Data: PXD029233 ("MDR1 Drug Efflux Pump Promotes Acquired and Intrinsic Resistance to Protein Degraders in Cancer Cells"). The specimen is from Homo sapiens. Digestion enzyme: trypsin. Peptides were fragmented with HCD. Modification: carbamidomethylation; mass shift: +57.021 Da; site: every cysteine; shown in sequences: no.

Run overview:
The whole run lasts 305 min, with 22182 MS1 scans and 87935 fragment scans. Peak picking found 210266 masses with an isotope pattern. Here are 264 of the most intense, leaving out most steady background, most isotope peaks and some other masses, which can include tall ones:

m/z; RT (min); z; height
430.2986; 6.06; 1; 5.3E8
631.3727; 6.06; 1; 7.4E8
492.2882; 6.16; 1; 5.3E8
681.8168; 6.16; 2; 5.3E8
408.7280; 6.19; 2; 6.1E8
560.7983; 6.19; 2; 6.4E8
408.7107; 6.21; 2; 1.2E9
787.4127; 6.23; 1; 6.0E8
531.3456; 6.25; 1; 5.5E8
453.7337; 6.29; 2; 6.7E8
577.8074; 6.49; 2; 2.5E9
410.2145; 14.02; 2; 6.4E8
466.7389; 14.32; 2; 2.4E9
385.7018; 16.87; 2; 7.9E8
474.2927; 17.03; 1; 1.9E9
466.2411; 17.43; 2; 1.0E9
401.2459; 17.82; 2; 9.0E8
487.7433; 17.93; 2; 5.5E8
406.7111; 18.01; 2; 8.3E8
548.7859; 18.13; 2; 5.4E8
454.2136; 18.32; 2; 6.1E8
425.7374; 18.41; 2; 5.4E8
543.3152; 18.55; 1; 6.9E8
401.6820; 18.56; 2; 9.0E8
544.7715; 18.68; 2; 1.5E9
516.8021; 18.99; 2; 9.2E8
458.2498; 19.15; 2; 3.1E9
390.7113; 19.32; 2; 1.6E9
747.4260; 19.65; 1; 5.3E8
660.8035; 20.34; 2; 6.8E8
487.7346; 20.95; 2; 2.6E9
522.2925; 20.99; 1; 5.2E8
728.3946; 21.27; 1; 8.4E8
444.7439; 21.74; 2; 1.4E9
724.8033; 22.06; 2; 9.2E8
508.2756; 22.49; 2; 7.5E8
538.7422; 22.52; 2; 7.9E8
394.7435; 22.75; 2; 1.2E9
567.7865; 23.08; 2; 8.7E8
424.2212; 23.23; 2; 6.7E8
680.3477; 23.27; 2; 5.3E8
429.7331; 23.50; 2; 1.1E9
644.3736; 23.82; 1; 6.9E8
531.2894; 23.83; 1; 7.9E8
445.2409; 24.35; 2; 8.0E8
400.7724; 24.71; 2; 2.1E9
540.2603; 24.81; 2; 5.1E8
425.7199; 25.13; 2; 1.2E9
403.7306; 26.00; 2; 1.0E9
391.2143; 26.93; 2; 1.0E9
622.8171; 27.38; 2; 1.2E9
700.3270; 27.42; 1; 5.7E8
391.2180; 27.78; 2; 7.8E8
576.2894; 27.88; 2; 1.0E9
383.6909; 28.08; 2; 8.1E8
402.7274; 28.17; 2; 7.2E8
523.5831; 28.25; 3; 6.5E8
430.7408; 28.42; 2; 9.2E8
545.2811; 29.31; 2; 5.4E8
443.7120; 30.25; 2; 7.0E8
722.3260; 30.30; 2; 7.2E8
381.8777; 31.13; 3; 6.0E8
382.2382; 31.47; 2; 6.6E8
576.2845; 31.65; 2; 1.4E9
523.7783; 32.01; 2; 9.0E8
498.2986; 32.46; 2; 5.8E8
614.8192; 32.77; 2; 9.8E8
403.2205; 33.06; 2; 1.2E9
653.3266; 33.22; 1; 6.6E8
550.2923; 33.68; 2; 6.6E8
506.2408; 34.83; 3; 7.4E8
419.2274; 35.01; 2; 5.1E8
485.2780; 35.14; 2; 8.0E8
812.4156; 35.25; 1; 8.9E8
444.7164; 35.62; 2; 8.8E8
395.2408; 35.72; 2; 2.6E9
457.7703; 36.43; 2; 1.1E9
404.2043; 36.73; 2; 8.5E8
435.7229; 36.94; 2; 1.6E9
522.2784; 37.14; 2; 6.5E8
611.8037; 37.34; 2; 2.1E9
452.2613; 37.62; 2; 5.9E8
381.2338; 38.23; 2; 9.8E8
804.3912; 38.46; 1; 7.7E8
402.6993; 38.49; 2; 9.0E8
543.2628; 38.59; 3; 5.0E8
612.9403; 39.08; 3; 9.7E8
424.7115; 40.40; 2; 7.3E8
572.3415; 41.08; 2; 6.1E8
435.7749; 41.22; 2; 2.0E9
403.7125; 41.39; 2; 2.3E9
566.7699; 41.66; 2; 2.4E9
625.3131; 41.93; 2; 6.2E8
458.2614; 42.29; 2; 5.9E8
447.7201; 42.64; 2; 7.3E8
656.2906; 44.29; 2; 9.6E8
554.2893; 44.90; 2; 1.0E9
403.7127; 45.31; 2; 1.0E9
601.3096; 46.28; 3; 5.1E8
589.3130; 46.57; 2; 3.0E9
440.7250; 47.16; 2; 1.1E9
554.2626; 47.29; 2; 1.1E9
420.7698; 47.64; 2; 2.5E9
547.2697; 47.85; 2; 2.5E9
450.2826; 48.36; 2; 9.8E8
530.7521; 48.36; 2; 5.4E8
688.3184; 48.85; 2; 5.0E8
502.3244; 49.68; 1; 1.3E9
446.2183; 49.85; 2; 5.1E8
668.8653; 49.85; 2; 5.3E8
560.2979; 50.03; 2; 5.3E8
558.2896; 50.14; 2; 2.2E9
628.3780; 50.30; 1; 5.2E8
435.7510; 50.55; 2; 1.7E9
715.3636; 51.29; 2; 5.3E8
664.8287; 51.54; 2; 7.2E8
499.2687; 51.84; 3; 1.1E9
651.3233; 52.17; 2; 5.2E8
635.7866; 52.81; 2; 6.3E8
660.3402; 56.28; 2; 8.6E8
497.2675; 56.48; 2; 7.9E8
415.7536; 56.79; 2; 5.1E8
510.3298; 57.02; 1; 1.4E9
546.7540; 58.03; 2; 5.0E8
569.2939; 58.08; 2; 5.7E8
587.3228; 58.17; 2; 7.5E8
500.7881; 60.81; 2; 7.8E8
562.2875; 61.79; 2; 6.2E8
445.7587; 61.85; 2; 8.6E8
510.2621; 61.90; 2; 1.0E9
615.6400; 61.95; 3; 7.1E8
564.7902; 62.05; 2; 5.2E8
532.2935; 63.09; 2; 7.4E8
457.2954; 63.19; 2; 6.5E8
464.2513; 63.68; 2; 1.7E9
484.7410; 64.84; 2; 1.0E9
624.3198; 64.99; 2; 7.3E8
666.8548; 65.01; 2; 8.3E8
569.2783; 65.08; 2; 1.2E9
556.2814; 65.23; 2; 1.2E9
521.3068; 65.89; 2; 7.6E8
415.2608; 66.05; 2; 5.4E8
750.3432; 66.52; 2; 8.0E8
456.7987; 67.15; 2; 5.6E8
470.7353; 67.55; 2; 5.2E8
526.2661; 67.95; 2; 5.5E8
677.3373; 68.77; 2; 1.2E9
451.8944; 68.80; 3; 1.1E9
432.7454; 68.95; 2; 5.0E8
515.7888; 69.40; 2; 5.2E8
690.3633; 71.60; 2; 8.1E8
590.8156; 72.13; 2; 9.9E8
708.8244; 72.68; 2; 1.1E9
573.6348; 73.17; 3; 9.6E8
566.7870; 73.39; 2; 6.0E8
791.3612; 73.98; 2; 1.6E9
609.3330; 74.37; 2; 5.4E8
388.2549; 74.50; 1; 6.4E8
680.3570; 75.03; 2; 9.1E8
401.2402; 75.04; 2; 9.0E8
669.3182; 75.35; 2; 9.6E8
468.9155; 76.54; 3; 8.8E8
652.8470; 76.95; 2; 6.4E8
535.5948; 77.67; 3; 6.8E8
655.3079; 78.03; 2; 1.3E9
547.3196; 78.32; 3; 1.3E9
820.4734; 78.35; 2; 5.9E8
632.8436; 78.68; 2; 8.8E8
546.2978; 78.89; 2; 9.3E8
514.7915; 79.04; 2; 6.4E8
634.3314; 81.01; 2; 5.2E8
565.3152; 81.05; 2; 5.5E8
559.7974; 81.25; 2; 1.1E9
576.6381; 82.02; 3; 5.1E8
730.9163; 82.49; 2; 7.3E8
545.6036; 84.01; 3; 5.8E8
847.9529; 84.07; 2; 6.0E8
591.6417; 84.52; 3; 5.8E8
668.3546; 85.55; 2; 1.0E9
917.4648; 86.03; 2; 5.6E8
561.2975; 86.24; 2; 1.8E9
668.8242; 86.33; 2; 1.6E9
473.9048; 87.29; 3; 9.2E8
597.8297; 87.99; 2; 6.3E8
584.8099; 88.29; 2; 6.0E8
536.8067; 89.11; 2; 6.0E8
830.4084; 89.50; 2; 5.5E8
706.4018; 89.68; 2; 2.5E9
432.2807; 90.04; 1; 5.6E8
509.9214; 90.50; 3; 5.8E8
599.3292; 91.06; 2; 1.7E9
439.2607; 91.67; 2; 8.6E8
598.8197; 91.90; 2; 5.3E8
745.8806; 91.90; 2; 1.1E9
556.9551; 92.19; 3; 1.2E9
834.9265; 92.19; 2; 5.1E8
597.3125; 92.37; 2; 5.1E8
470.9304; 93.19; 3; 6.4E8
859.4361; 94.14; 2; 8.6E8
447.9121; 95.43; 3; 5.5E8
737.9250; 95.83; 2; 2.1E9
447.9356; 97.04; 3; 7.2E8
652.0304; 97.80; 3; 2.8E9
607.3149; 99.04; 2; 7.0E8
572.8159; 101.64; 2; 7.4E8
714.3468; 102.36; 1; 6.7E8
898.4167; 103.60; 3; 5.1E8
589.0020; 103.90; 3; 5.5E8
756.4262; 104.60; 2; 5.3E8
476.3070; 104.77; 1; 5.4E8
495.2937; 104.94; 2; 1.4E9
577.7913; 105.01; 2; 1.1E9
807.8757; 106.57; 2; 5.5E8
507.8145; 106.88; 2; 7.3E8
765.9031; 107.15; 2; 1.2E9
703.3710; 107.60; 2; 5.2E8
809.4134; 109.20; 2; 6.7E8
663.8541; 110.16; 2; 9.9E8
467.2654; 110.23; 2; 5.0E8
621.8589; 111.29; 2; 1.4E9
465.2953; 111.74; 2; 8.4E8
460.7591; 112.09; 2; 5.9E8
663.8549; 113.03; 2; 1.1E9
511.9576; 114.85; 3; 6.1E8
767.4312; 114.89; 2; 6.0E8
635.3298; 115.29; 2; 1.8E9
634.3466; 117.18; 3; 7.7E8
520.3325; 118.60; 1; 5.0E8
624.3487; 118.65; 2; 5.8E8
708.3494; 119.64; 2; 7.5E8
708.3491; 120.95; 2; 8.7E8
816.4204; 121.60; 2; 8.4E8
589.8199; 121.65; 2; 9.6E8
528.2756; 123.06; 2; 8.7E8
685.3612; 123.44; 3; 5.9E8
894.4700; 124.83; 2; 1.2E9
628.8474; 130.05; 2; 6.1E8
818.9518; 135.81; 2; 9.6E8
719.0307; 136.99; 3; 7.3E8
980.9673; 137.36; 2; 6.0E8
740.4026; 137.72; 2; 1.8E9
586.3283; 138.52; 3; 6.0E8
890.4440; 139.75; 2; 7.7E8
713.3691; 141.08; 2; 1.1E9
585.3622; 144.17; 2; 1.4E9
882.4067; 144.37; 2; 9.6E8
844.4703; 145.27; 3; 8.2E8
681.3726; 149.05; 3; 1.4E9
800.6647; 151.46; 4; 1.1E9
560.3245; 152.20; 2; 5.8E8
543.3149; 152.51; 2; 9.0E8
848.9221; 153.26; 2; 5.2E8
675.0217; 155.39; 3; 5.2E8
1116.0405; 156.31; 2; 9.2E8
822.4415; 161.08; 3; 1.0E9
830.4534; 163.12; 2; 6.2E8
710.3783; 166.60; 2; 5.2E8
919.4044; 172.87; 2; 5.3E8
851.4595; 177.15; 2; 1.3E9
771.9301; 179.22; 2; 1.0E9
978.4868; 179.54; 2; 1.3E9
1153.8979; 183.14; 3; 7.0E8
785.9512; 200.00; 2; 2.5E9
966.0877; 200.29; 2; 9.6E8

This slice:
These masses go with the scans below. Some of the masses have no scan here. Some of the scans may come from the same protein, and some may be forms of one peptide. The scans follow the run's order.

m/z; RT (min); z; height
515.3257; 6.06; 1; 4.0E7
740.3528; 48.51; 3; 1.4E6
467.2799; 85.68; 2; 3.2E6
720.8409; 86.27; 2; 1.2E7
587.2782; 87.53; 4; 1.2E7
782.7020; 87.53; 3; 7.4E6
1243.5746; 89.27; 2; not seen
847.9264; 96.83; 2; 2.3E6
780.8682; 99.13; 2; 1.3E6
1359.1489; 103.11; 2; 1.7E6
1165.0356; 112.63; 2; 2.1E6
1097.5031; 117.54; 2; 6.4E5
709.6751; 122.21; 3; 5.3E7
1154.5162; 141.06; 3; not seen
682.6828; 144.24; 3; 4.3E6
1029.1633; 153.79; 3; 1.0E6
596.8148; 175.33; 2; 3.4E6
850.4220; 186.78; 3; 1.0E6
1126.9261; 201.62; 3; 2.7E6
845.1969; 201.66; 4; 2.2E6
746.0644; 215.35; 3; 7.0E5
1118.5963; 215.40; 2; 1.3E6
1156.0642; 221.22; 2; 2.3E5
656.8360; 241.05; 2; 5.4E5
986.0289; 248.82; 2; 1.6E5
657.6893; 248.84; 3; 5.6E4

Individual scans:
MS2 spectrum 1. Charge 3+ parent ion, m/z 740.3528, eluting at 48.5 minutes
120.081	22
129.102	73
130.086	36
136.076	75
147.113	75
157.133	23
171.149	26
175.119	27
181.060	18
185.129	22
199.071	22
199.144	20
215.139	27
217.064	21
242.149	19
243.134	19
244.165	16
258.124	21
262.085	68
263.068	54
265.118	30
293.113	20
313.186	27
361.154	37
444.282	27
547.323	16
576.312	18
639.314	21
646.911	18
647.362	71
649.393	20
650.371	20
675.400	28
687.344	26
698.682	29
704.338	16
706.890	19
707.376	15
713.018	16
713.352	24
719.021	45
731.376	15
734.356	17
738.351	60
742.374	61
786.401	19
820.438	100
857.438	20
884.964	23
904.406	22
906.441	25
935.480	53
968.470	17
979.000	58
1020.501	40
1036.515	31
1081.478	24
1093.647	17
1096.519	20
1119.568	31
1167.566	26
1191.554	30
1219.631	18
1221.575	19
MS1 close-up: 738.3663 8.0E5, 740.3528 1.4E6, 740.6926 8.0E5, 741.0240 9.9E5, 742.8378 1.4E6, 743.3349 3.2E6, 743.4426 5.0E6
Matches:
* M[Oxidation]DSTEPAYSEK[Trimethyl]RYDEIVK (prob. 30%)
* none of these (prob. 70%)
Identified fragments: 129.102 -> y1-H2O, 130.086 -> y1-NH3, 136.076 -> imm(Y), 147.113 -> y1, 199.071 -> b2-CH4SO, 263.068 -> b2, 719.021 -> precursor-CH4SO+++, 734.356 -> precursor-H2O+++, 820.438 -> y13++, 884.964 -> y14++, 935.480 -> y15++, 979.000 -> y16++, 1036.515 -> y17++

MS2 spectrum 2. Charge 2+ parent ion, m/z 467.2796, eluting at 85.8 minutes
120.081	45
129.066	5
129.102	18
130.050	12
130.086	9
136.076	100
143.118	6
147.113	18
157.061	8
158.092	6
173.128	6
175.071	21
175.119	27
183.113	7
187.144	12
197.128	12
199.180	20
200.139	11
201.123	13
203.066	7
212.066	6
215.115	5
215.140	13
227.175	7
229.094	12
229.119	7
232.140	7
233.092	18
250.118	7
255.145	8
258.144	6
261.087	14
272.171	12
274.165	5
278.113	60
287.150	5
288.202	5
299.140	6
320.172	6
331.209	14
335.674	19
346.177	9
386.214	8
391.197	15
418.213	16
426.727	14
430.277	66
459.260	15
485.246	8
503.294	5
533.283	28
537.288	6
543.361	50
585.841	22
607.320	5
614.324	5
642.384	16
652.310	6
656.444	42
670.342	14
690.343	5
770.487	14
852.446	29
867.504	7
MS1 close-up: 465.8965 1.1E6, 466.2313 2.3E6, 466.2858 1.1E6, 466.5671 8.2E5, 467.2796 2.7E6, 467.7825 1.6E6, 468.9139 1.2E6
Matches:
* YNLIVVGR (prob. 99%)
Identified fragments: 136.076 -> imm(Y), 158.092 -> y1-NH3, 175.119 -> y1, 199.180 -> int(LI-CO), 215.115 -> y2-NH3, 227.175 -> int(LI), 232.140 -> y2, 250.118 -> a2, 261.087 -> b2-NH3, 278.113 -> b2, 331.209 -> y3, 391.197 -> b3, 430.277 -> y4, 543.361 -> y5, 656.444 -> y6, 770.487 -> y7

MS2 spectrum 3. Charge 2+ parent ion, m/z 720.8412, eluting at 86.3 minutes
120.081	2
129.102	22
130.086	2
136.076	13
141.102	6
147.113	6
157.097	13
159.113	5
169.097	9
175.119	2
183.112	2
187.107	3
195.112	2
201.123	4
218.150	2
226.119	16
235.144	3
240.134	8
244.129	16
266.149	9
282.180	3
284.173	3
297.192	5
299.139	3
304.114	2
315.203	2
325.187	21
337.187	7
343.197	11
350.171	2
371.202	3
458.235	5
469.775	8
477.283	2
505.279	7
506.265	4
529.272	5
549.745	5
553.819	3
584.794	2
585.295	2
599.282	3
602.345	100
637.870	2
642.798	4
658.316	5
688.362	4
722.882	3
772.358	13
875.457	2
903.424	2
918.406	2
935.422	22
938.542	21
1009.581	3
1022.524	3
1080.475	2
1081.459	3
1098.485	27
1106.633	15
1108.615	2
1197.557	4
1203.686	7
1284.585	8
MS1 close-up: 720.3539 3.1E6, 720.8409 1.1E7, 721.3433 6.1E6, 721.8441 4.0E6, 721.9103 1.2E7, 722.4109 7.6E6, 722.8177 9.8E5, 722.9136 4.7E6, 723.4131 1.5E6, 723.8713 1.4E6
Matches:
* [Carbamyl]-ISVYYNEASSHK (prob. 85%)
* none of these (prob. 15%)
Identified fragments: 129.102 -> a1, 130.086 -> y1-NH3, 136.076 -> imm(Y), 147.113 -> y1, 157.097 -> b1, 159.113 -> int(SV-CO), 169.097 -> int(SV-H2O), 187.107 -> int(SV), 226.119 -> b2-H2O, 244.129 -> b2, 284.173 -> y2, 315.203 -> a3, 325.187 -> b3-H2O, 343.197 -> b3, 350.171 -> int(SVY), 371.202 -> y3, 458.235 -> y4, 506.265 -> b4, 529.272 -> y5, 549.745 -> y9++, 599.282 -> y10++, 642.798 -> y11++, 658.316 -> y6, 772.358 -> y7, 935.422 -> y8, 1080.475 -> y9-H2O, 1081.459 -> y9-NH3, 1098.485 -> y9, 1197.557 -> y10, 1284.585 -> y11

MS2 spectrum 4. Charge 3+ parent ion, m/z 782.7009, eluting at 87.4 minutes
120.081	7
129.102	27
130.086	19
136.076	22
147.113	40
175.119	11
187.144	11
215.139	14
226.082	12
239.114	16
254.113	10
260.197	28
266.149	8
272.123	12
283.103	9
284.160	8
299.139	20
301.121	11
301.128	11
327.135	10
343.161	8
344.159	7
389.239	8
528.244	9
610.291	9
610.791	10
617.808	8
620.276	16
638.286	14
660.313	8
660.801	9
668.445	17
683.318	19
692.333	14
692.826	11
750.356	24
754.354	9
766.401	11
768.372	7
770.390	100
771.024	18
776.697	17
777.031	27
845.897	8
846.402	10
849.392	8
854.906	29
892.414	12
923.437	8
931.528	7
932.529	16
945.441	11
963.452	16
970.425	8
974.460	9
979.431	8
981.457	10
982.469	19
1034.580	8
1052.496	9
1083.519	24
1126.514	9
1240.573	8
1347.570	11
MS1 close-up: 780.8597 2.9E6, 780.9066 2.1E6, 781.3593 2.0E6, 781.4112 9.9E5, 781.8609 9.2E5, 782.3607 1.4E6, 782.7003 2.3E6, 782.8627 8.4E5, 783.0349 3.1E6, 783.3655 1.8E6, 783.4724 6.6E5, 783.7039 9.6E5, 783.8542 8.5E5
Matches:
* ENGVTHPIDYHTTDYVDEIK (prob. 99%)
Identified fragments: 129.102 -> y1-H2O, 130.086 -> y1-NH3, 136.076 -> imm(Y), 147.113 -> y1, 226.082 -> b2-H2O, 239.114 -> int(TH), 260.197 -> y2, 283.103 -> b3-H2O, 301.128 -> int(YH), 389.239 -> y3, 610.291 -> a6, 610.791 -> y10++, 620.276 -> b6-H2O, 638.286 -> b6, 683.318 -> y11-H2O++, 766.401 -> y6, 776.697 -> precursor-H2O+++, 777.031 -> precursor-NH3+++, 845.897 -> y14-H2O++, 846.402 -> y14-H2O++ iso1, 854.906 -> y14++, 923.437 -> y15++, 945.441 -> b9-H2O, 963.452 -> b9, 970.425 -> b17-H2O++, 979.431 -> b17++, 982.469 -> y8, 1083.519 -> y9, 1126.514 -> b10

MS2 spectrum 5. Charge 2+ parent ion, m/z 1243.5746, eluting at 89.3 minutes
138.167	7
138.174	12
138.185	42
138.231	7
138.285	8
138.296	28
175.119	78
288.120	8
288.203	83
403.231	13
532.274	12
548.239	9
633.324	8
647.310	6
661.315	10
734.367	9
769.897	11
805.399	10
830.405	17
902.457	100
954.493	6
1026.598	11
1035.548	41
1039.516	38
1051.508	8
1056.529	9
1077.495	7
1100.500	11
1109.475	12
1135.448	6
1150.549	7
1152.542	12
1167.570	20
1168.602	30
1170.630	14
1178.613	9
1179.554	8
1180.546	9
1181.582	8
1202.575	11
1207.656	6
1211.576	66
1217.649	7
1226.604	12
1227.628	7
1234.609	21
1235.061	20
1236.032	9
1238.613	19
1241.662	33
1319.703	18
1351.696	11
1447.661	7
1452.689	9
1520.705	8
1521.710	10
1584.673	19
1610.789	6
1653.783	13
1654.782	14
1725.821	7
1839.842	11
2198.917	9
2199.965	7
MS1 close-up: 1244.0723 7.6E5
Matches:
* ASEIM[Oxidation]VDDEELAQHPATTEDIR (prob. 99%)
Identified fragments: 175.119 -> y1, 288.120 -> b3, 288.203 -> y2, 403.231 -> y3, 532.274 -> y4, 548.239 -> b5, 633.324 -> y5, 647.310 -> b6, 734.367 -> y6, 805.399 -> y7, 902.457 -> y8, 1039.516 -> y9, 1135.448 -> b10, 1150.549 -> y10-NH3, 1167.570 -> y10, 1211.576 -> precursor-CH4SO++, 1235.061 -> precursor-NH3++, 1238.613 -> y11, 1351.696 -> y12, 1584.673 -> b14, 1839.842 -> y16, 2198.917 -> b20

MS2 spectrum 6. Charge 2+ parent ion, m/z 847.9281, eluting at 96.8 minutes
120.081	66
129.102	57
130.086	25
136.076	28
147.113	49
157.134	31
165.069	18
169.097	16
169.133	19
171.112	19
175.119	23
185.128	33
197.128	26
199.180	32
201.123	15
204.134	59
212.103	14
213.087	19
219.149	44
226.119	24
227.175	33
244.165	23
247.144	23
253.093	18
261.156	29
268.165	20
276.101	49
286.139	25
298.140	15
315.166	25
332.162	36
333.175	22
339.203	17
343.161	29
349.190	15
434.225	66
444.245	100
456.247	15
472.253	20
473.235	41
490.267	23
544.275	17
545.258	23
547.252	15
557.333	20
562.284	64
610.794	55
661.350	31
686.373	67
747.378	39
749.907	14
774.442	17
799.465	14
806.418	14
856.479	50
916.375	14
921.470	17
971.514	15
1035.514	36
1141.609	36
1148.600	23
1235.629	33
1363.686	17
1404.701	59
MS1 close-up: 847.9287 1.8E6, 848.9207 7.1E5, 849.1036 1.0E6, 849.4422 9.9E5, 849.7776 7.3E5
Matches:
* ALM[Oxidation]QSLNM[Oxidation]LVQTEGK (prob. 99%)
Identified fragments: 129.102 -> y1-H2O, 130.086 -> y1-NH3, 147.113 -> y1, 157.134 -> a2, 185.128 -> b2, 204.134 -> y2, 268.165 -> b3-CH4SO, 315.166 -> y3-H2O, 332.162 -> b3, 333.175 -> y3, 434.225 -> y4, 544.275 -> y5-H2O, 545.258 -> y5-NH3, 547.252 -> b5, 562.284 -> y5, 661.350 -> y6, 774.442 -> y7, 921.470 -> y8, 971.514 -> y9-CH4SO, 1035.514 -> y9, 1148.600 -> y10, 1235.629 -> y11, 1363.686 -> y12

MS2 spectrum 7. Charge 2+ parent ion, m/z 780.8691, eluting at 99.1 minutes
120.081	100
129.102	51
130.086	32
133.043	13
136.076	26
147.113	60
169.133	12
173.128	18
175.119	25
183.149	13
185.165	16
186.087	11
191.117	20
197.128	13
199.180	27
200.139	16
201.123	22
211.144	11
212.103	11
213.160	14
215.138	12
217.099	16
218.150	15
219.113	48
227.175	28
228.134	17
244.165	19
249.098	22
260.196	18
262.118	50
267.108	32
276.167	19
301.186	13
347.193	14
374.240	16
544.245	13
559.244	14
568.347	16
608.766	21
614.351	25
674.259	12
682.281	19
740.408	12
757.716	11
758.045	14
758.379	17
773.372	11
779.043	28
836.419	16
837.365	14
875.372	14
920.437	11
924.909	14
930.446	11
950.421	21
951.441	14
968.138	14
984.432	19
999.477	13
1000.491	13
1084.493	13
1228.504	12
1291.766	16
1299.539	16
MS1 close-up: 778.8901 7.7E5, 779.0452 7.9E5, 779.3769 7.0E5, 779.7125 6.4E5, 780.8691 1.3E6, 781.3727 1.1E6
Matches:
* FAVDEYSDM[Oxidation]VAVAK (prob. 80%)
* none of these (prob. 20%)
Identified fragments: 120.081 -> imm(F), 129.102 -> y1-H2O, 130.086 -> y1-NH3, 136.076 -> imm(Y), 147.113 -> y1, 191.117 -> a2, 200.139 -> y2-H2O, 201.123 -> y2-NH3, 218.150 -> y2, 219.113 -> b2, 544.245 -> b5-H2O, 836.419 -> y8, 999.477 -> y9

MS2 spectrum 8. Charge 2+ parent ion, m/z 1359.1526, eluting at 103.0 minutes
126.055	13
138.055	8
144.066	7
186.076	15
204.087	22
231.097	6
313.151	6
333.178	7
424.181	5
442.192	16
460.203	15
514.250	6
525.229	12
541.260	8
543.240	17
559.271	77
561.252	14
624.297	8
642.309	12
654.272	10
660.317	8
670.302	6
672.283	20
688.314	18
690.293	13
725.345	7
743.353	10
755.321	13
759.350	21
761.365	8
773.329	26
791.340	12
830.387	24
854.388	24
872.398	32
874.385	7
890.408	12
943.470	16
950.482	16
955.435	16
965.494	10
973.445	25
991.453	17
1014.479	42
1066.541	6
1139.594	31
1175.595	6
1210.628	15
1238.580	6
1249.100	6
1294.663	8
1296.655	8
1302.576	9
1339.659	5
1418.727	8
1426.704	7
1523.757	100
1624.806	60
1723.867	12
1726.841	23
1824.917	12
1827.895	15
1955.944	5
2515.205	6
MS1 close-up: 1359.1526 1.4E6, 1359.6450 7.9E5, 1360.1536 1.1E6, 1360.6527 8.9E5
Matches: no confident match

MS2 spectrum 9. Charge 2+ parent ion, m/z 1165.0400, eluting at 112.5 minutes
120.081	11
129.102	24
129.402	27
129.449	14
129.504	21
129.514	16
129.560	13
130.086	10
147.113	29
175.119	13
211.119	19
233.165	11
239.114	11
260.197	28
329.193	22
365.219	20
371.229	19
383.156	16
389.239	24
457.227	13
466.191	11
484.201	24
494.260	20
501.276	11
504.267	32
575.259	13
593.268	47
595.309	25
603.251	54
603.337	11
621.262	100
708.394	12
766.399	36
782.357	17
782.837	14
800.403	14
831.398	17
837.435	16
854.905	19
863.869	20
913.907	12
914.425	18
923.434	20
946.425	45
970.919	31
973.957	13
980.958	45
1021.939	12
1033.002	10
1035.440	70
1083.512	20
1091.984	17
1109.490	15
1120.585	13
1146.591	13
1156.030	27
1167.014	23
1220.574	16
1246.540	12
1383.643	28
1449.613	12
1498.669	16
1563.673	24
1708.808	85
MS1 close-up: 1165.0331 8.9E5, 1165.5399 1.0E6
Against scan 4, the neutral mass is about 17.02 Da lighter. The peaks in common include that scan's y1, y2, y3, y6, y9, y14++ and y15++. Shifted by that mass, divided by the ion's charge: that scan's b6 to 621.262, b9 to 946.425, b10 to 1109.490, b17++ to 970.919.
Matches:
* EN[Ammonia-loss]GVTHPIDYHTTDYVDEIK (prob. 70%)
* none of these (prob. 30%)
Identified fragments: 129.102 -> y1-H2O, 130.086 -> y1-NH3, 147.113 -> y1, 211.119 -> int(TH-CO), 239.114 -> int(TH), 260.197 -> y2, 371.229 -> y3-H2O, 383.156 -> b4, 389.239 -> y3, 457.227 -> int(VDEI), 466.191 -> b5-H2O, 484.201 -> b5, 504.267 -> y4, 593.268 -> a6, 603.251 -> b6-H2O, 603.337 -> y5, 621.262 -> b6, 766.399 -> y6, 831.398 -> b8, 854.905 -> y14++, 863.869 -> b15++, 914.425 -> y15-H2O++, 923.434 -> y15++, 946.425 -> b9, 970.919 -> b17++, 973.957 -> y16++, 1035.440 -> b18++, 1083.512 -> y9, 1091.984 -> b19++, 1109.490 -> b10, 1156.030 -> precursor-H2O++, 1220.574 -> y10, 1246.540 -> b11, 1383.643 -> y11, 1498.669 -> y12, 1563.673 -> b14, 1708.808 -> y14

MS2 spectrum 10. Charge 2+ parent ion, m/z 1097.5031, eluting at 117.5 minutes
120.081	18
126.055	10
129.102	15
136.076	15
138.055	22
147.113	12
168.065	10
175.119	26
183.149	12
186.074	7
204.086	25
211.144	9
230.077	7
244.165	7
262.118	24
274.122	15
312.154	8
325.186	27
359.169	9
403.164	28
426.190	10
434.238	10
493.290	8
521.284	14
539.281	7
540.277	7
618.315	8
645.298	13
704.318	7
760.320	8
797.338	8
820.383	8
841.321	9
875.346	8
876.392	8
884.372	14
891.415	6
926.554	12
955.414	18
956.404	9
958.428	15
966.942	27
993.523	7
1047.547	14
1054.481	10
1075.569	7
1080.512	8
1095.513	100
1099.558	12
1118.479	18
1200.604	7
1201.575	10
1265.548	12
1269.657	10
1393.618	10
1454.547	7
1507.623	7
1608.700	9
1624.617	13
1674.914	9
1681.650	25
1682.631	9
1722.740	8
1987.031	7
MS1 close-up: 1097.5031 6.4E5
Matches:
* FNPLNTNQFYASSM[Oxidation]EGTTR (prob. 99%)
Identified fragments: 120.081 -> imm(F), 136.076 -> imm(Y), 175.119 -> y1, 262.118 -> b2, 325.186 -> int(NPL), 359.169 -> b3, 434.238 -> y4, 540.277 -> int(PLNTN), 797.338 -> y7, 820.383 -> y8-CH4SO, 884.372 -> y8, 891.415 -> y9-CH4SO, 955.414 -> y9, 958.428 -> y17-NH3++, 966.942 -> y17++, 1054.481 -> y10-CH4SO, 1118.479 -> y10, 1265.548 -> y11, 1393.618 -> y12, 1507.623 -> y13, 1608.700 -> y14, 1722.740 -> y15

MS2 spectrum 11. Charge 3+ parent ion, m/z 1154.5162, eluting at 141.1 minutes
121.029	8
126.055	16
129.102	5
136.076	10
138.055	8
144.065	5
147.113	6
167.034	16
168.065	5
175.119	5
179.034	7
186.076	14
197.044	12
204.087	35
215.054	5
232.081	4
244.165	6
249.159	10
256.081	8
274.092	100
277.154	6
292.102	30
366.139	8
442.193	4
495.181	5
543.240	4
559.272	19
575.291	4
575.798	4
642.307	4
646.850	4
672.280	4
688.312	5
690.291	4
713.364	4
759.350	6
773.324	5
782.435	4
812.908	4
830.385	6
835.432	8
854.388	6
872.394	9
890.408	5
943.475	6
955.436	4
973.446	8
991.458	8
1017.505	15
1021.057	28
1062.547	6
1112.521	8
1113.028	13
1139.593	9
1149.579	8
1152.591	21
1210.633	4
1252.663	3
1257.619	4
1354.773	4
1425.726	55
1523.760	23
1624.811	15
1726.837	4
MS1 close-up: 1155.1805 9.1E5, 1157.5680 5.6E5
Matches:
* TETGATETVTPSEAPVLAAEPEADK plus O-linked sugar of composition HexNAc1Hex1NeuAc2 (+947.323 Da), site not determined (prob. 90%)
Identified fragments: 129.102 -> y1-H2O, 138.055 -> oxonium HexNAc fragment, 144.065 -> oxonium HexNAc fragment, 147.113 -> y1, 168.065 -> oxonium HexNAc-2H2O, 186.076 -> oxonium HexNAc-H2O, 204.087 -> oxonium HexNAc, 274.092 -> oxonium NeuAc-H2O, 292.102 -> oxonium NeuAc, 366.139 -> oxonium HexHexNAc, 442.193 -> b5-H2O, 543.240 -> b6-H2O, 559.272 -> y5, 672.280 -> b7-H2O, 688.312 -> y6, 690.291 -> b7, 759.350 -> y7, 773.324 -> b8-H2O, 812.908 -> y16++, 830.385 -> y8, 872.394 -> b9-H2O, 890.408 -> b9, 943.475 -> y9, 973.446 -> b10-H2O, 991.458 -> b10, 1139.593 -> y11, 1210.633 -> y12, 1257.619 -> Y0++, 1523.760 -> y15, 1624.811 -> y16

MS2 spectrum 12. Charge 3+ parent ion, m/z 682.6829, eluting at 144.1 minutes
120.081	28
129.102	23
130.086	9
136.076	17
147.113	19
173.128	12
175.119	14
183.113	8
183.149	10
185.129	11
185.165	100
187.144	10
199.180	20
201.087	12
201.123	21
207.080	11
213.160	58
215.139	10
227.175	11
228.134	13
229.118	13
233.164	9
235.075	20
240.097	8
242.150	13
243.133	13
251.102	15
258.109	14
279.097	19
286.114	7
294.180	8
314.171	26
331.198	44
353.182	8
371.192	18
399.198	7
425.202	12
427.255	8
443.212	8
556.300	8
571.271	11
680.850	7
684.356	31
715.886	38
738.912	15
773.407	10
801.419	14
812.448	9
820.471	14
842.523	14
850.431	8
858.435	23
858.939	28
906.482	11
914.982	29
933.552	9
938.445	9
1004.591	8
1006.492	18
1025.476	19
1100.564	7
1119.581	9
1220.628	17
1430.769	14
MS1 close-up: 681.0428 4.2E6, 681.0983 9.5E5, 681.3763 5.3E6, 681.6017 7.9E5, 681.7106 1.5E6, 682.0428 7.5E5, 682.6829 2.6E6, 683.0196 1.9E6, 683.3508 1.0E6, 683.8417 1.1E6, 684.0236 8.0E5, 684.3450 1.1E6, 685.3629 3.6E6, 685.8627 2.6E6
Matches:
* M[Oxidation]SSTFIGNSTAIQELFKR (prob. 90%)
Identified fragments: 120.081 -> imm(F), 175.119 -> y1, 207.080 -> a2, 235.075 -> b2, 258.109 -> b3-CH4SO, 738.912 -> y13++, 812.448 -> y14++, 820.471 -> y6, 906.482 -> y16++, 933.552 -> y7, 1004.591 -> y8

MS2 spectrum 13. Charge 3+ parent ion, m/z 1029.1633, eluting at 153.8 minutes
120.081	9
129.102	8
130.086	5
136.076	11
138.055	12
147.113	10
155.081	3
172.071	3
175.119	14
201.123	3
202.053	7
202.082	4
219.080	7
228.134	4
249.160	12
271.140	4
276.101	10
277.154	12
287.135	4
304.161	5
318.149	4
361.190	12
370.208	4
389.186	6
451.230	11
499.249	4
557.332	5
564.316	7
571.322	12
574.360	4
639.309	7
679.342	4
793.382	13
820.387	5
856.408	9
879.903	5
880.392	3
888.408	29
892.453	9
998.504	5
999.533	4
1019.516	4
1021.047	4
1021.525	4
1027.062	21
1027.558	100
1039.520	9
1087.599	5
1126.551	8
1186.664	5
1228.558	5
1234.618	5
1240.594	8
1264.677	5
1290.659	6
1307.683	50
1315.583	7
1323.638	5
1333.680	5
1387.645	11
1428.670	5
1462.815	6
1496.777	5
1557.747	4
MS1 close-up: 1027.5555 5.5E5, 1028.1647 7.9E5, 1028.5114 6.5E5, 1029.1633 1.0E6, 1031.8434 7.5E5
Matches:
* EVDEQM[Oxidation]LAIQSKN[Deamidated]SSYFVEWIPNNVK (prob. 15%)
* CFDSPWTTRALSETVVEESDPKPAFSK at M+1 (prob. 10%)
* EVDEQM[Oxidation]LAIQSKNSSYFVEWIPNNVK at M+1 (prob. 5%)
* none of these (prob. 70%)
Identified fragments (first sequence): 120.081 -> imm(F), 129.102 -> y1-H2O, 130.086 -> y1-NH3, 136.076 -> imm(Y), 147.113 -> y1, 201.123 -> a2, 571.322 -> y5, 999.533 -> y8, 1234.618 -> y21-NH3++

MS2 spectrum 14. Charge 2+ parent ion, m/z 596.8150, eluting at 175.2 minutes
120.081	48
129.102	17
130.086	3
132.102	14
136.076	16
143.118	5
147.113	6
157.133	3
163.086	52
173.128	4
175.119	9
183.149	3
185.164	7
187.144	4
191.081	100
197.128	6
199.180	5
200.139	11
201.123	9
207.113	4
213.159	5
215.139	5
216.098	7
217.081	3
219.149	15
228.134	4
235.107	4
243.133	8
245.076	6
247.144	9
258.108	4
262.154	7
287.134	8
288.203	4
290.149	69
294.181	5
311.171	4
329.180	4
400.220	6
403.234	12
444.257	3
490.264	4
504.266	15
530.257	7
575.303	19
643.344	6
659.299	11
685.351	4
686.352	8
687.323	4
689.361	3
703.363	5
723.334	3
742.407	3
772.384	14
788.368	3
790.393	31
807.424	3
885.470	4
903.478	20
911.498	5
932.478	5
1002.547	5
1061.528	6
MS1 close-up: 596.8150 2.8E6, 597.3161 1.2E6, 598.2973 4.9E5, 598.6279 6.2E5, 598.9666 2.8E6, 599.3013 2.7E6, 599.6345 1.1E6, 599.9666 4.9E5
Matches:
* [Carbamyl]-FVLSQAKDEL (prob. 90%)
Identified fragments: 120.081 -> imm(F), 132.102 -> y1, 163.086 -> a1, 173.128 -> int(LS-CO), 185.164 -> int(VL-CO), 191.081 -> b1, 200.139 -> int(AK), 201.123 -> int(LS), 213.159 -> int(VL), 216.098 -> int(SQ), 217.081 -> int(DE-CO), 243.133 -> y2-H2O, 245.076 -> int(DE), 262.154 -> a2, 287.134 -> int(SQA), 290.149 -> b2, 311.171 -> int(LSQ-H2O), 329.180 -> int(LSQ), 400.220 -> int(LSQA), 403.234 -> b3, 490.264 -> b4, 504.266 -> y4, 575.303 -> y5, 685.351 -> y6-H2O, 689.361 -> b6, 703.363 -> y6, 772.384 -> y7-H2O, 790.393 -> y7, 885.470 -> y8-H2O, 903.478 -> y8, 932.478 -> b8, 1002.547 -> y9, 1061.528 -> b9

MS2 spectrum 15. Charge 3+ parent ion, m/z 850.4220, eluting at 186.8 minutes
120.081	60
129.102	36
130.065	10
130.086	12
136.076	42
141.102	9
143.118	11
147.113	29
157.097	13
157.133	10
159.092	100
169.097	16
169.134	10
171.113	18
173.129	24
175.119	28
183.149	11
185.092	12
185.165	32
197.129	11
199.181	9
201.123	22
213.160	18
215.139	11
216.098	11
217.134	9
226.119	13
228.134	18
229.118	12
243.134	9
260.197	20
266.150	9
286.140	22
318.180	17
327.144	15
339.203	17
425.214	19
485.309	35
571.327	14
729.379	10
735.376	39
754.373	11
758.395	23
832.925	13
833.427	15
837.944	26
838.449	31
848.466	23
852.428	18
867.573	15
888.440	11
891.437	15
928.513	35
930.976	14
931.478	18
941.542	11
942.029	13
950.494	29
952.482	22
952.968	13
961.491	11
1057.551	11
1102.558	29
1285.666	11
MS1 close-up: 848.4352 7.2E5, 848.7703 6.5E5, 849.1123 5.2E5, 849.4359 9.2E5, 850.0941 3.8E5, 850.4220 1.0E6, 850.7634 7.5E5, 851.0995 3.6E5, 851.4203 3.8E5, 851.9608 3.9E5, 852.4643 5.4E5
Matches:
* ASWPSVQQGLQQSFLHTLDSYR at M+1 (prob. 55%)
* ASWPSVQQ[Deamidated]GLQQSFLHTLDSYR (prob. 5%)
* ASWPSVQ[Deamidated]QGLQQSFLHTLDSYR (prob. 5%)
* none of these (prob. 35%)
Identified fragments (first sequence): 120.081 -> imm(F), 136.076 -> imm(Y), 159.092 -> imm(W), 175.119 -> y1, 327.144 -> b3-H2O, 425.214 -> y3, 735.376 -> y19+++, 754.373 -> y6, 832.925 -> y14++, 833.427 -> y14++ iso1, 888.440 -> y15-NH3++, 891.437 -> y7, 1102.558 -> y19++

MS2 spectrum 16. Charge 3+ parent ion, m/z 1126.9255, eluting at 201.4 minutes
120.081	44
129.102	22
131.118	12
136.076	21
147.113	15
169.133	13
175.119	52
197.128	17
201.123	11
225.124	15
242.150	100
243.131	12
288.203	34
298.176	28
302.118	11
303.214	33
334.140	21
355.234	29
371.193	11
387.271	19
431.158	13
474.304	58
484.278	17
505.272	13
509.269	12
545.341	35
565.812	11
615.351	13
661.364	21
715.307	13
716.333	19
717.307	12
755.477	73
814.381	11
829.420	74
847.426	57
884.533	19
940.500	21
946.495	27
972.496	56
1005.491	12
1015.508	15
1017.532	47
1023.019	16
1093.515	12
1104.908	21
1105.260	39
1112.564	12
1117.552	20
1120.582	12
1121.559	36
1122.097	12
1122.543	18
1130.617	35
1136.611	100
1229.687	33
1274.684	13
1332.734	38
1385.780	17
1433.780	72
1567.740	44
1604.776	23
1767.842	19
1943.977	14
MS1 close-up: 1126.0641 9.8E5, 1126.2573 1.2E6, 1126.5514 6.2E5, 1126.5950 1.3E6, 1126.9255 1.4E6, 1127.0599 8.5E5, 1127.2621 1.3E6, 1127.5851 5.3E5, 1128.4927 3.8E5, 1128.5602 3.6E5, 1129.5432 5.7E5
Matches:
* Q[Deamidated]GLYDRLPPLPVTPGMEGAGVVIAVGEGVSDRK (prob. 35%)
* QGLYDRLPPLPVTPGMEGAGVVIAVGEGVSDRK at M+1 (prob. 30%)
* none of these (prob. 35%)
A deamidated peptide is hard to tell from a heavier isotope of the unmodified one.
Identified fragments (first sequence): 129.102 -> y1-H2O, 136.076 -> imm(Y), 147.113 -> y1, 298.176 -> int(PVT), 303.214 -> y2, 505.272 -> y4, 509.269 -> y10++, 565.812 -> y11++, 615.351 -> y12++, 661.364 -> y6, 716.333 -> b6-H2O, 829.420 -> b7-H2O, 847.426 -> b7, 946.495 -> y9, 1017.532 -> y10, 1130.617 -> y11, 1136.611 -> b10-H2O, 1229.687 -> y12, 1332.734 -> b12-H2O, 1385.780 -> y14, 1433.780 -> b13-H2O

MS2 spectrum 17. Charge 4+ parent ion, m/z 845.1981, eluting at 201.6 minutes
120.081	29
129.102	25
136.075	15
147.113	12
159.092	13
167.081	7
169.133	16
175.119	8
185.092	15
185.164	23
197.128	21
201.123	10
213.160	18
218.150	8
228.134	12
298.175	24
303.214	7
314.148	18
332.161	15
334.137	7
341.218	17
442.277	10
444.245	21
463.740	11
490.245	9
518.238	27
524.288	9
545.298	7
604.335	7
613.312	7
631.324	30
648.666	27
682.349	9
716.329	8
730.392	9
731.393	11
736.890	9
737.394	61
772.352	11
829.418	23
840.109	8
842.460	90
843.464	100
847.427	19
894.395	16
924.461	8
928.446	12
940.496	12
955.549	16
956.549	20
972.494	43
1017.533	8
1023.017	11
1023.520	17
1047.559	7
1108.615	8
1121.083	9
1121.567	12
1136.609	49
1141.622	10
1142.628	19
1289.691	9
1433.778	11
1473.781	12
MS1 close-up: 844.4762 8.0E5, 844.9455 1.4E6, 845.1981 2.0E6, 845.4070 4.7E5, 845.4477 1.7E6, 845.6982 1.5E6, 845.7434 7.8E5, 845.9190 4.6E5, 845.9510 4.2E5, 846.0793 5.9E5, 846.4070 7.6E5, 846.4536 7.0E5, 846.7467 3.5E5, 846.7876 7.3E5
Matches:
* QGLYDRLPPLPVTPGMEGAGVVIAVGEGVSDRK (prob. 60%)
* none of these (prob. 40%)
Identified fragments: 129.102 -> y1-H2O, 136.075 -> imm(Y), 147.113 -> y1, 303.214 -> y2, 463.740 -> b8-NH3++, 604.335 -> y5, 716.329 -> b6-NH3, 829.418 -> b7-NH3, 847.427 -> y8, 1017.533 -> y10, 1023.520 -> b9-NH3, 1136.609 -> b10-NH3, 1433.778 -> b13-NH3

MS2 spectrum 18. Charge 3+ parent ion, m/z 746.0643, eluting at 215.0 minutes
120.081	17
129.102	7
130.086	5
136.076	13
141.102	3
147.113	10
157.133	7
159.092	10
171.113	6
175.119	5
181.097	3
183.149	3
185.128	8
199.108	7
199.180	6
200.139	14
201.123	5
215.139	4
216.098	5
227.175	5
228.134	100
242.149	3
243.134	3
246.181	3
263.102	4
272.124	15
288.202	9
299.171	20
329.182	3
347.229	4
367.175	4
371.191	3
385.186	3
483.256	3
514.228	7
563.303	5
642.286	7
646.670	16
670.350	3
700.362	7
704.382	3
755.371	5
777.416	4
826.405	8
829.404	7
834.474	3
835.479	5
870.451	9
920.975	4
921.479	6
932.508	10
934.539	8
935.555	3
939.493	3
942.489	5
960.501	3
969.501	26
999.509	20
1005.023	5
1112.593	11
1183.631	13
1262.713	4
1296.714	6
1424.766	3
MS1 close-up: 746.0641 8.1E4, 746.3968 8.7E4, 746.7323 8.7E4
Matches:
* [Carbamyl]-ALAPTWEQLALGLEHSETVK (prob. 85%)
* none of these (prob. 15%)
Identified fragments: 129.102 -> y1-H2O, 130.086 -> y1-NH3, 147.113 -> y1, 157.133 -> int(LA-CO), 159.092 -> imm(W), 171.113 -> int(LG), 181.097 -> int(PT-H2O), 185.128 -> int(LA), 199.108 -> int(PT), 200.139 -> a2, 201.123 -> int(TV), 215.139 -> int(LE-CO), 228.134 -> b2, 242.149 -> int(QL), 243.134 -> int(LE), 246.181 -> y2, 299.171 -> b3, 347.229 -> y3, 367.175 -> int(PTW-H2O), 371.191 -> int(EQL), 385.186 -> int(PTW), 514.228 -> int(PTWE), 563.303 -> y5, 642.286 -> int(PTWEQ), 646.670 -> y17+++, 670.350 -> y18+++, 700.362 -> y6, 704.382 -> y13-NH3++, 755.371 -> int(PTWEQL), 777.416 -> y14++, 829.404 -> y7, 870.451 -> y15++, 920.975 -> y16++, 921.479 -> y16++ iso1, 942.489 -> y8, 960.501 -> y17-H2O++, 969.501 -> y17++, 999.509 -> y9, 1005.023 -> y18++, 1112.593 -> y10, 1183.631 -> y11, 1296.714 -> y12, 1424.766 -> y13

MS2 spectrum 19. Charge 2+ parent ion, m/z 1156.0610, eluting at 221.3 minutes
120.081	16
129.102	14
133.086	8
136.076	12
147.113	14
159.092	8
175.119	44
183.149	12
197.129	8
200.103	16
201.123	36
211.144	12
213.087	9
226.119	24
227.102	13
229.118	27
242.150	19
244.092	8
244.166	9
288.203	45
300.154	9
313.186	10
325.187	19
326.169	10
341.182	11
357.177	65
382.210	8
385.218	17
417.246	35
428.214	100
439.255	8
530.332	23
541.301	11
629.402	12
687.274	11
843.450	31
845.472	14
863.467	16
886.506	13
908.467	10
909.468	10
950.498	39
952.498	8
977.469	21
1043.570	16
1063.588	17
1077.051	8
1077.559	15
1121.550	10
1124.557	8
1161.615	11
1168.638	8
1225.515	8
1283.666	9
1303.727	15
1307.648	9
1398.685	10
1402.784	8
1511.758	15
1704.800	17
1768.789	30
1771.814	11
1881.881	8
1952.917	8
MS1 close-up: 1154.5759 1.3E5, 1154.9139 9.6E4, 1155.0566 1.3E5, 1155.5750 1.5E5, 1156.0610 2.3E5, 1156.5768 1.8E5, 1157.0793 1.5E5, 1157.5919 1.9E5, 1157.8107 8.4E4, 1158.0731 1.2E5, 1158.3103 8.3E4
Matches:
* [Carbamyl]-DGPLNM[Oxidation]ILDDGGDLTNLIHTK (prob. 30%)
* none of these (prob. 70%)
Identified fragments: 129.102 -> y1-H2O, 147.113 -> y1, 385.218 -> y3, 687.274 -> b6, 1077.051 -> y20++, 1077.559 -> y20++ iso1, 1168.638 -> y11, 1283.666 -> y12, 1398.685 -> y13, 1511.758 -> y14

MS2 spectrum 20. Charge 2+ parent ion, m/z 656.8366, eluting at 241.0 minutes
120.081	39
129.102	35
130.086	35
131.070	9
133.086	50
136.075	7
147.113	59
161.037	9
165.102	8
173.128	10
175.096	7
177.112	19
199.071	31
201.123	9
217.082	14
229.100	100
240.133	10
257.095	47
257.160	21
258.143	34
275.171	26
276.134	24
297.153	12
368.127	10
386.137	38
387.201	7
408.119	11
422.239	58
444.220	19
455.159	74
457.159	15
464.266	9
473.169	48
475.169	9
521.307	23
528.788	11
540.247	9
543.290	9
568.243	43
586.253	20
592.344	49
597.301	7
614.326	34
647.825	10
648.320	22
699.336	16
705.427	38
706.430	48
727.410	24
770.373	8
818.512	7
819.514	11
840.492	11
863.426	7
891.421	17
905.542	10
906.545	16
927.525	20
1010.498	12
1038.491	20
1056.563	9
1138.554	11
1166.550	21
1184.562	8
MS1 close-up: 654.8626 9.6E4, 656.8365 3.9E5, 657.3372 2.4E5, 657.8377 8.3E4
Matches:
* EKYM[Oxidation]IGNSVQK (prob. 90%)
Identified fragments: 129.102 -> y1-H2O, 130.086 -> y1-NH3, 136.075 -> imm(Y), 147.113 -> y1, 240.133 -> b2-H2O, 257.160 -> y2-H2O, 258.143 -> b2, 275.171 -> y2, 540.247 -> a4, 568.243 -> b4, 614.326 -> y6-H2O, 647.825 -> precursor-H2O++, 648.320 -> precursor-NH3++, 727.410 -> y7-H2O, 1010.498 -> a9, 1038.491 -> b9, 1138.554 -> a10, 1166.550 -> b10

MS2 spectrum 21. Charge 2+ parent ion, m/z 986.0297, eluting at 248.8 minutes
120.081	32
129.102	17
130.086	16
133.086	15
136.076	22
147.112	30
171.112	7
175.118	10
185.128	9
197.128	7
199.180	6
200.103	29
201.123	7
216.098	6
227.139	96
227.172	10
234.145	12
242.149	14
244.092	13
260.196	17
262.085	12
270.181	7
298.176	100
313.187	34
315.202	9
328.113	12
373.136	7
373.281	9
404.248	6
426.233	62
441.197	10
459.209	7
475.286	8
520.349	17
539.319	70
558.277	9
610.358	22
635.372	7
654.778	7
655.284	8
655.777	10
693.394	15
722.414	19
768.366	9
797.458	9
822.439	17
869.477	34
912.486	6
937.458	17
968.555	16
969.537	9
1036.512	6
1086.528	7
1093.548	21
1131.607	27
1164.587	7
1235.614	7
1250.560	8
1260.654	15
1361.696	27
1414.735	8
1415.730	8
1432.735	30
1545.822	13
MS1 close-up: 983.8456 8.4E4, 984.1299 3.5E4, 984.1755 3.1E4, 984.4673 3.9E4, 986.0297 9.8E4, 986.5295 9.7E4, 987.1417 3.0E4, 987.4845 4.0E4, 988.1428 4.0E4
Matches:
* [Acetyl]-AIAQLATEYVFSDFLLK (prob. 99%)
Identified fragments: 120.081 -> imm(F), 129.102 -> y1-H2O, 130.086 -> y1-NH3, 136.076 -> imm(Y), 147.112 -> y1, 185.128 -> int(IA), 200.103 -> int(AQ), 227.139 -> b2, 242.149 -> int(QL), 260.196 -> y2, 270.181 -> a3, 298.176 -> b3, 313.187 -> int(IAQ), 373.281 -> y3, 426.233 -> b4, 520.349 -> y4, 539.319 -> b5, 610.358 -> b6, 635.372 -> y5, 693.394 -> b7-H2O, 722.414 -> y6, 822.439 -> b8-H2O, 869.477 -> y7, 1131.607 -> y9, 1260.654 -> y10, 1361.696 -> y11, 1414.735 -> y12-H2O, 1415.730 -> y12-H2O iso1, 1432.735 -> y12, 1545.822 -> y13

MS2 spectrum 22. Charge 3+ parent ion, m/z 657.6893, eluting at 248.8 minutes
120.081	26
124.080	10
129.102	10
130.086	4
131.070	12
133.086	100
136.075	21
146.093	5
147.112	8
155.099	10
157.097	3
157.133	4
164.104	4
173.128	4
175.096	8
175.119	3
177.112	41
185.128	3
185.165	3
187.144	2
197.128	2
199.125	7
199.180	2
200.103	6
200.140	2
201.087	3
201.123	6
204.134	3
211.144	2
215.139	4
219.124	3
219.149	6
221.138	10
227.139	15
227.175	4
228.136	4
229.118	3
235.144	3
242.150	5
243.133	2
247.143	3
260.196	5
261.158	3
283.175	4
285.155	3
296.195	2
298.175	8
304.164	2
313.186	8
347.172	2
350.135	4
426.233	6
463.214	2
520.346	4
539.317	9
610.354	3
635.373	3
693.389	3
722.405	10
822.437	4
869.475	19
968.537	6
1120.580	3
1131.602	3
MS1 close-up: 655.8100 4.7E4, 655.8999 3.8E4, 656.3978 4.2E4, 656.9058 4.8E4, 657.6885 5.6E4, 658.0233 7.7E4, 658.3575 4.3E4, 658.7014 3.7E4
The same neutral mass as scan 21, in a different charge state and at about the same time. Recurring here: that scan's b6, y1, y2, y4, y5, y6, y7 and y9.
Matches:
* [Acetyl]-AIAQLATEYVFSDFLLK (prob. 99%)
Identified fragments: 120.081 -> imm(F), 129.102 -> y1-H2O, 130.086 -> y1-NH3, 136.075 -> imm(Y), 147.112 -> y1, 187.144 -> y3++, 227.139 -> b2, 260.196 -> y2, 298.175 -> b3, 313.186 -> int(IAQ), 350.135 -> int(FSD), 426.233 -> b4, 463.214 -> int(SDFL), 520.346 -> y4, 539.317 -> b5, 610.354 -> b6, 635.373 -> y5, 693.389 -> b7-H2O, 722.405 -> y6, 822.437 -> b8-H2O, 869.475 -> y7, 968.537 -> y8, 1131.602 -> y9

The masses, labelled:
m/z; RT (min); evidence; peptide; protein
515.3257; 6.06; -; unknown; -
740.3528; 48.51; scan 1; M[Oxidation]DSTEPAYSEK[Trimethyl]RYDEIVK (only a guess); EEF1A2, if the peptide is right
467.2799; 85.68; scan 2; YNLIVVGR; DDB2
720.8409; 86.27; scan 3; [Carbamyl]-ISVYYNEASSHK; TUBB3
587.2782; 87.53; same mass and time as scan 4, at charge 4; ENGVTHPIDYHTTDYVDEIK; VAT1
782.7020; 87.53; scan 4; ENGVTHPIDYHTTDYVDEIK; VAT1
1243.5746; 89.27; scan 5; ASEIM[Oxidation]VDDEELAQHPATTEDIR; FTSJ3
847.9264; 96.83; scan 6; ALM[Oxidation]QSLNM[Oxidation]LVQTEGK; ASMTL
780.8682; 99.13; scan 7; FAVDEYSDM[Oxidation]VAVAK (uncertain); IQGAP3, if the peptide is right
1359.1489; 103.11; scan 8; unknown; -
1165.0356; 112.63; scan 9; EN[Ammonia-loss]GVTHPIDYHTTDYVDEIK (uncertain); VAT1, if the peptide is right
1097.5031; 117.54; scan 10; FNPLNTNQFYASSM[Oxidation]EGTTR; DDB2
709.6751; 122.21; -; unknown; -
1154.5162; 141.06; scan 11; TETGATETVTPSEAPVLAAEPEADK with O-linked sugar of composition HexNAc1Hex1NeuAc2 (+947.323 Da) (unlocalised); TXNDC5
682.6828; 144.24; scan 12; M[Oxidation]SSTFIGNSTAIQELFKR; TUBB3
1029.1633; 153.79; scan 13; EVDEQM[Oxidation]LAIQSKN[Deamidated]SSYFVEWIPNNVK (only a guess); TUBB3 (or a close relative), if the peptide is right
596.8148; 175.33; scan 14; [Carbamyl]-FVLSQAKDEL; TXNDC5
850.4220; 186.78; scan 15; ASWPSVQQGLQQSFLHTLDSYR at M+1 (uncertain); DDB2, if the peptide is right
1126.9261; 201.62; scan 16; Q[Deamidated]GLYDRLPPLPVTPGMEGAGVVIAVGEGVSDRK (only a guess); VAT1, if the peptide is right
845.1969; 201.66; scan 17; QGLYDRLPPLPVTPGMEGAGVVIAVGEGVSDRK (uncertain); VAT1, if the peptide is right
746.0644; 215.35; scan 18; [Carbamyl]-ALAPTWEQLALGLEHSETVK; TXNDC5
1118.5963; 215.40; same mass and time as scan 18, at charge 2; [Carbamyl]-ALAPTWEQLALGLEHSETVK; TXNDC5
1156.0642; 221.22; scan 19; [Carbamyl]-DGPLNM[Oxidation]ILDDGGDLTNLIHTK (only a guess); AHCY, if the peptide is right
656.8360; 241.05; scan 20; EKYM[Oxidation]IGNSVQK; ERBIN
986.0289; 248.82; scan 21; [Acetyl]-AIAQLATEYVFSDFLLK; PANX1
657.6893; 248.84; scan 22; [Acetyl]-AIAQLATEYVFSDFLLK; PANX1

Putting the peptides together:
- Scans 2 and 10: 2 peptides of DNA damage-binding protein 2 (DDB2, Q92466). These scans cover residues 164-182 and 348-355 of its 427 residues. Scan 15 may belong here too.
- Scans 3 and 12: 2 peptides of Tubulin beta-3 chain (TUBB3, Q13509). These scans cover residues 47-58 and 363-380 of its 450 residues. Scan 13 may belong here too.
- Scans 11, 14 and 18: 3 peptides of Thioredoxin domain-containing protein 5 (TXNDC5, Q8NBS9). These scans cover residues 222-241, 297-321 and 423-432 of its 432 residues.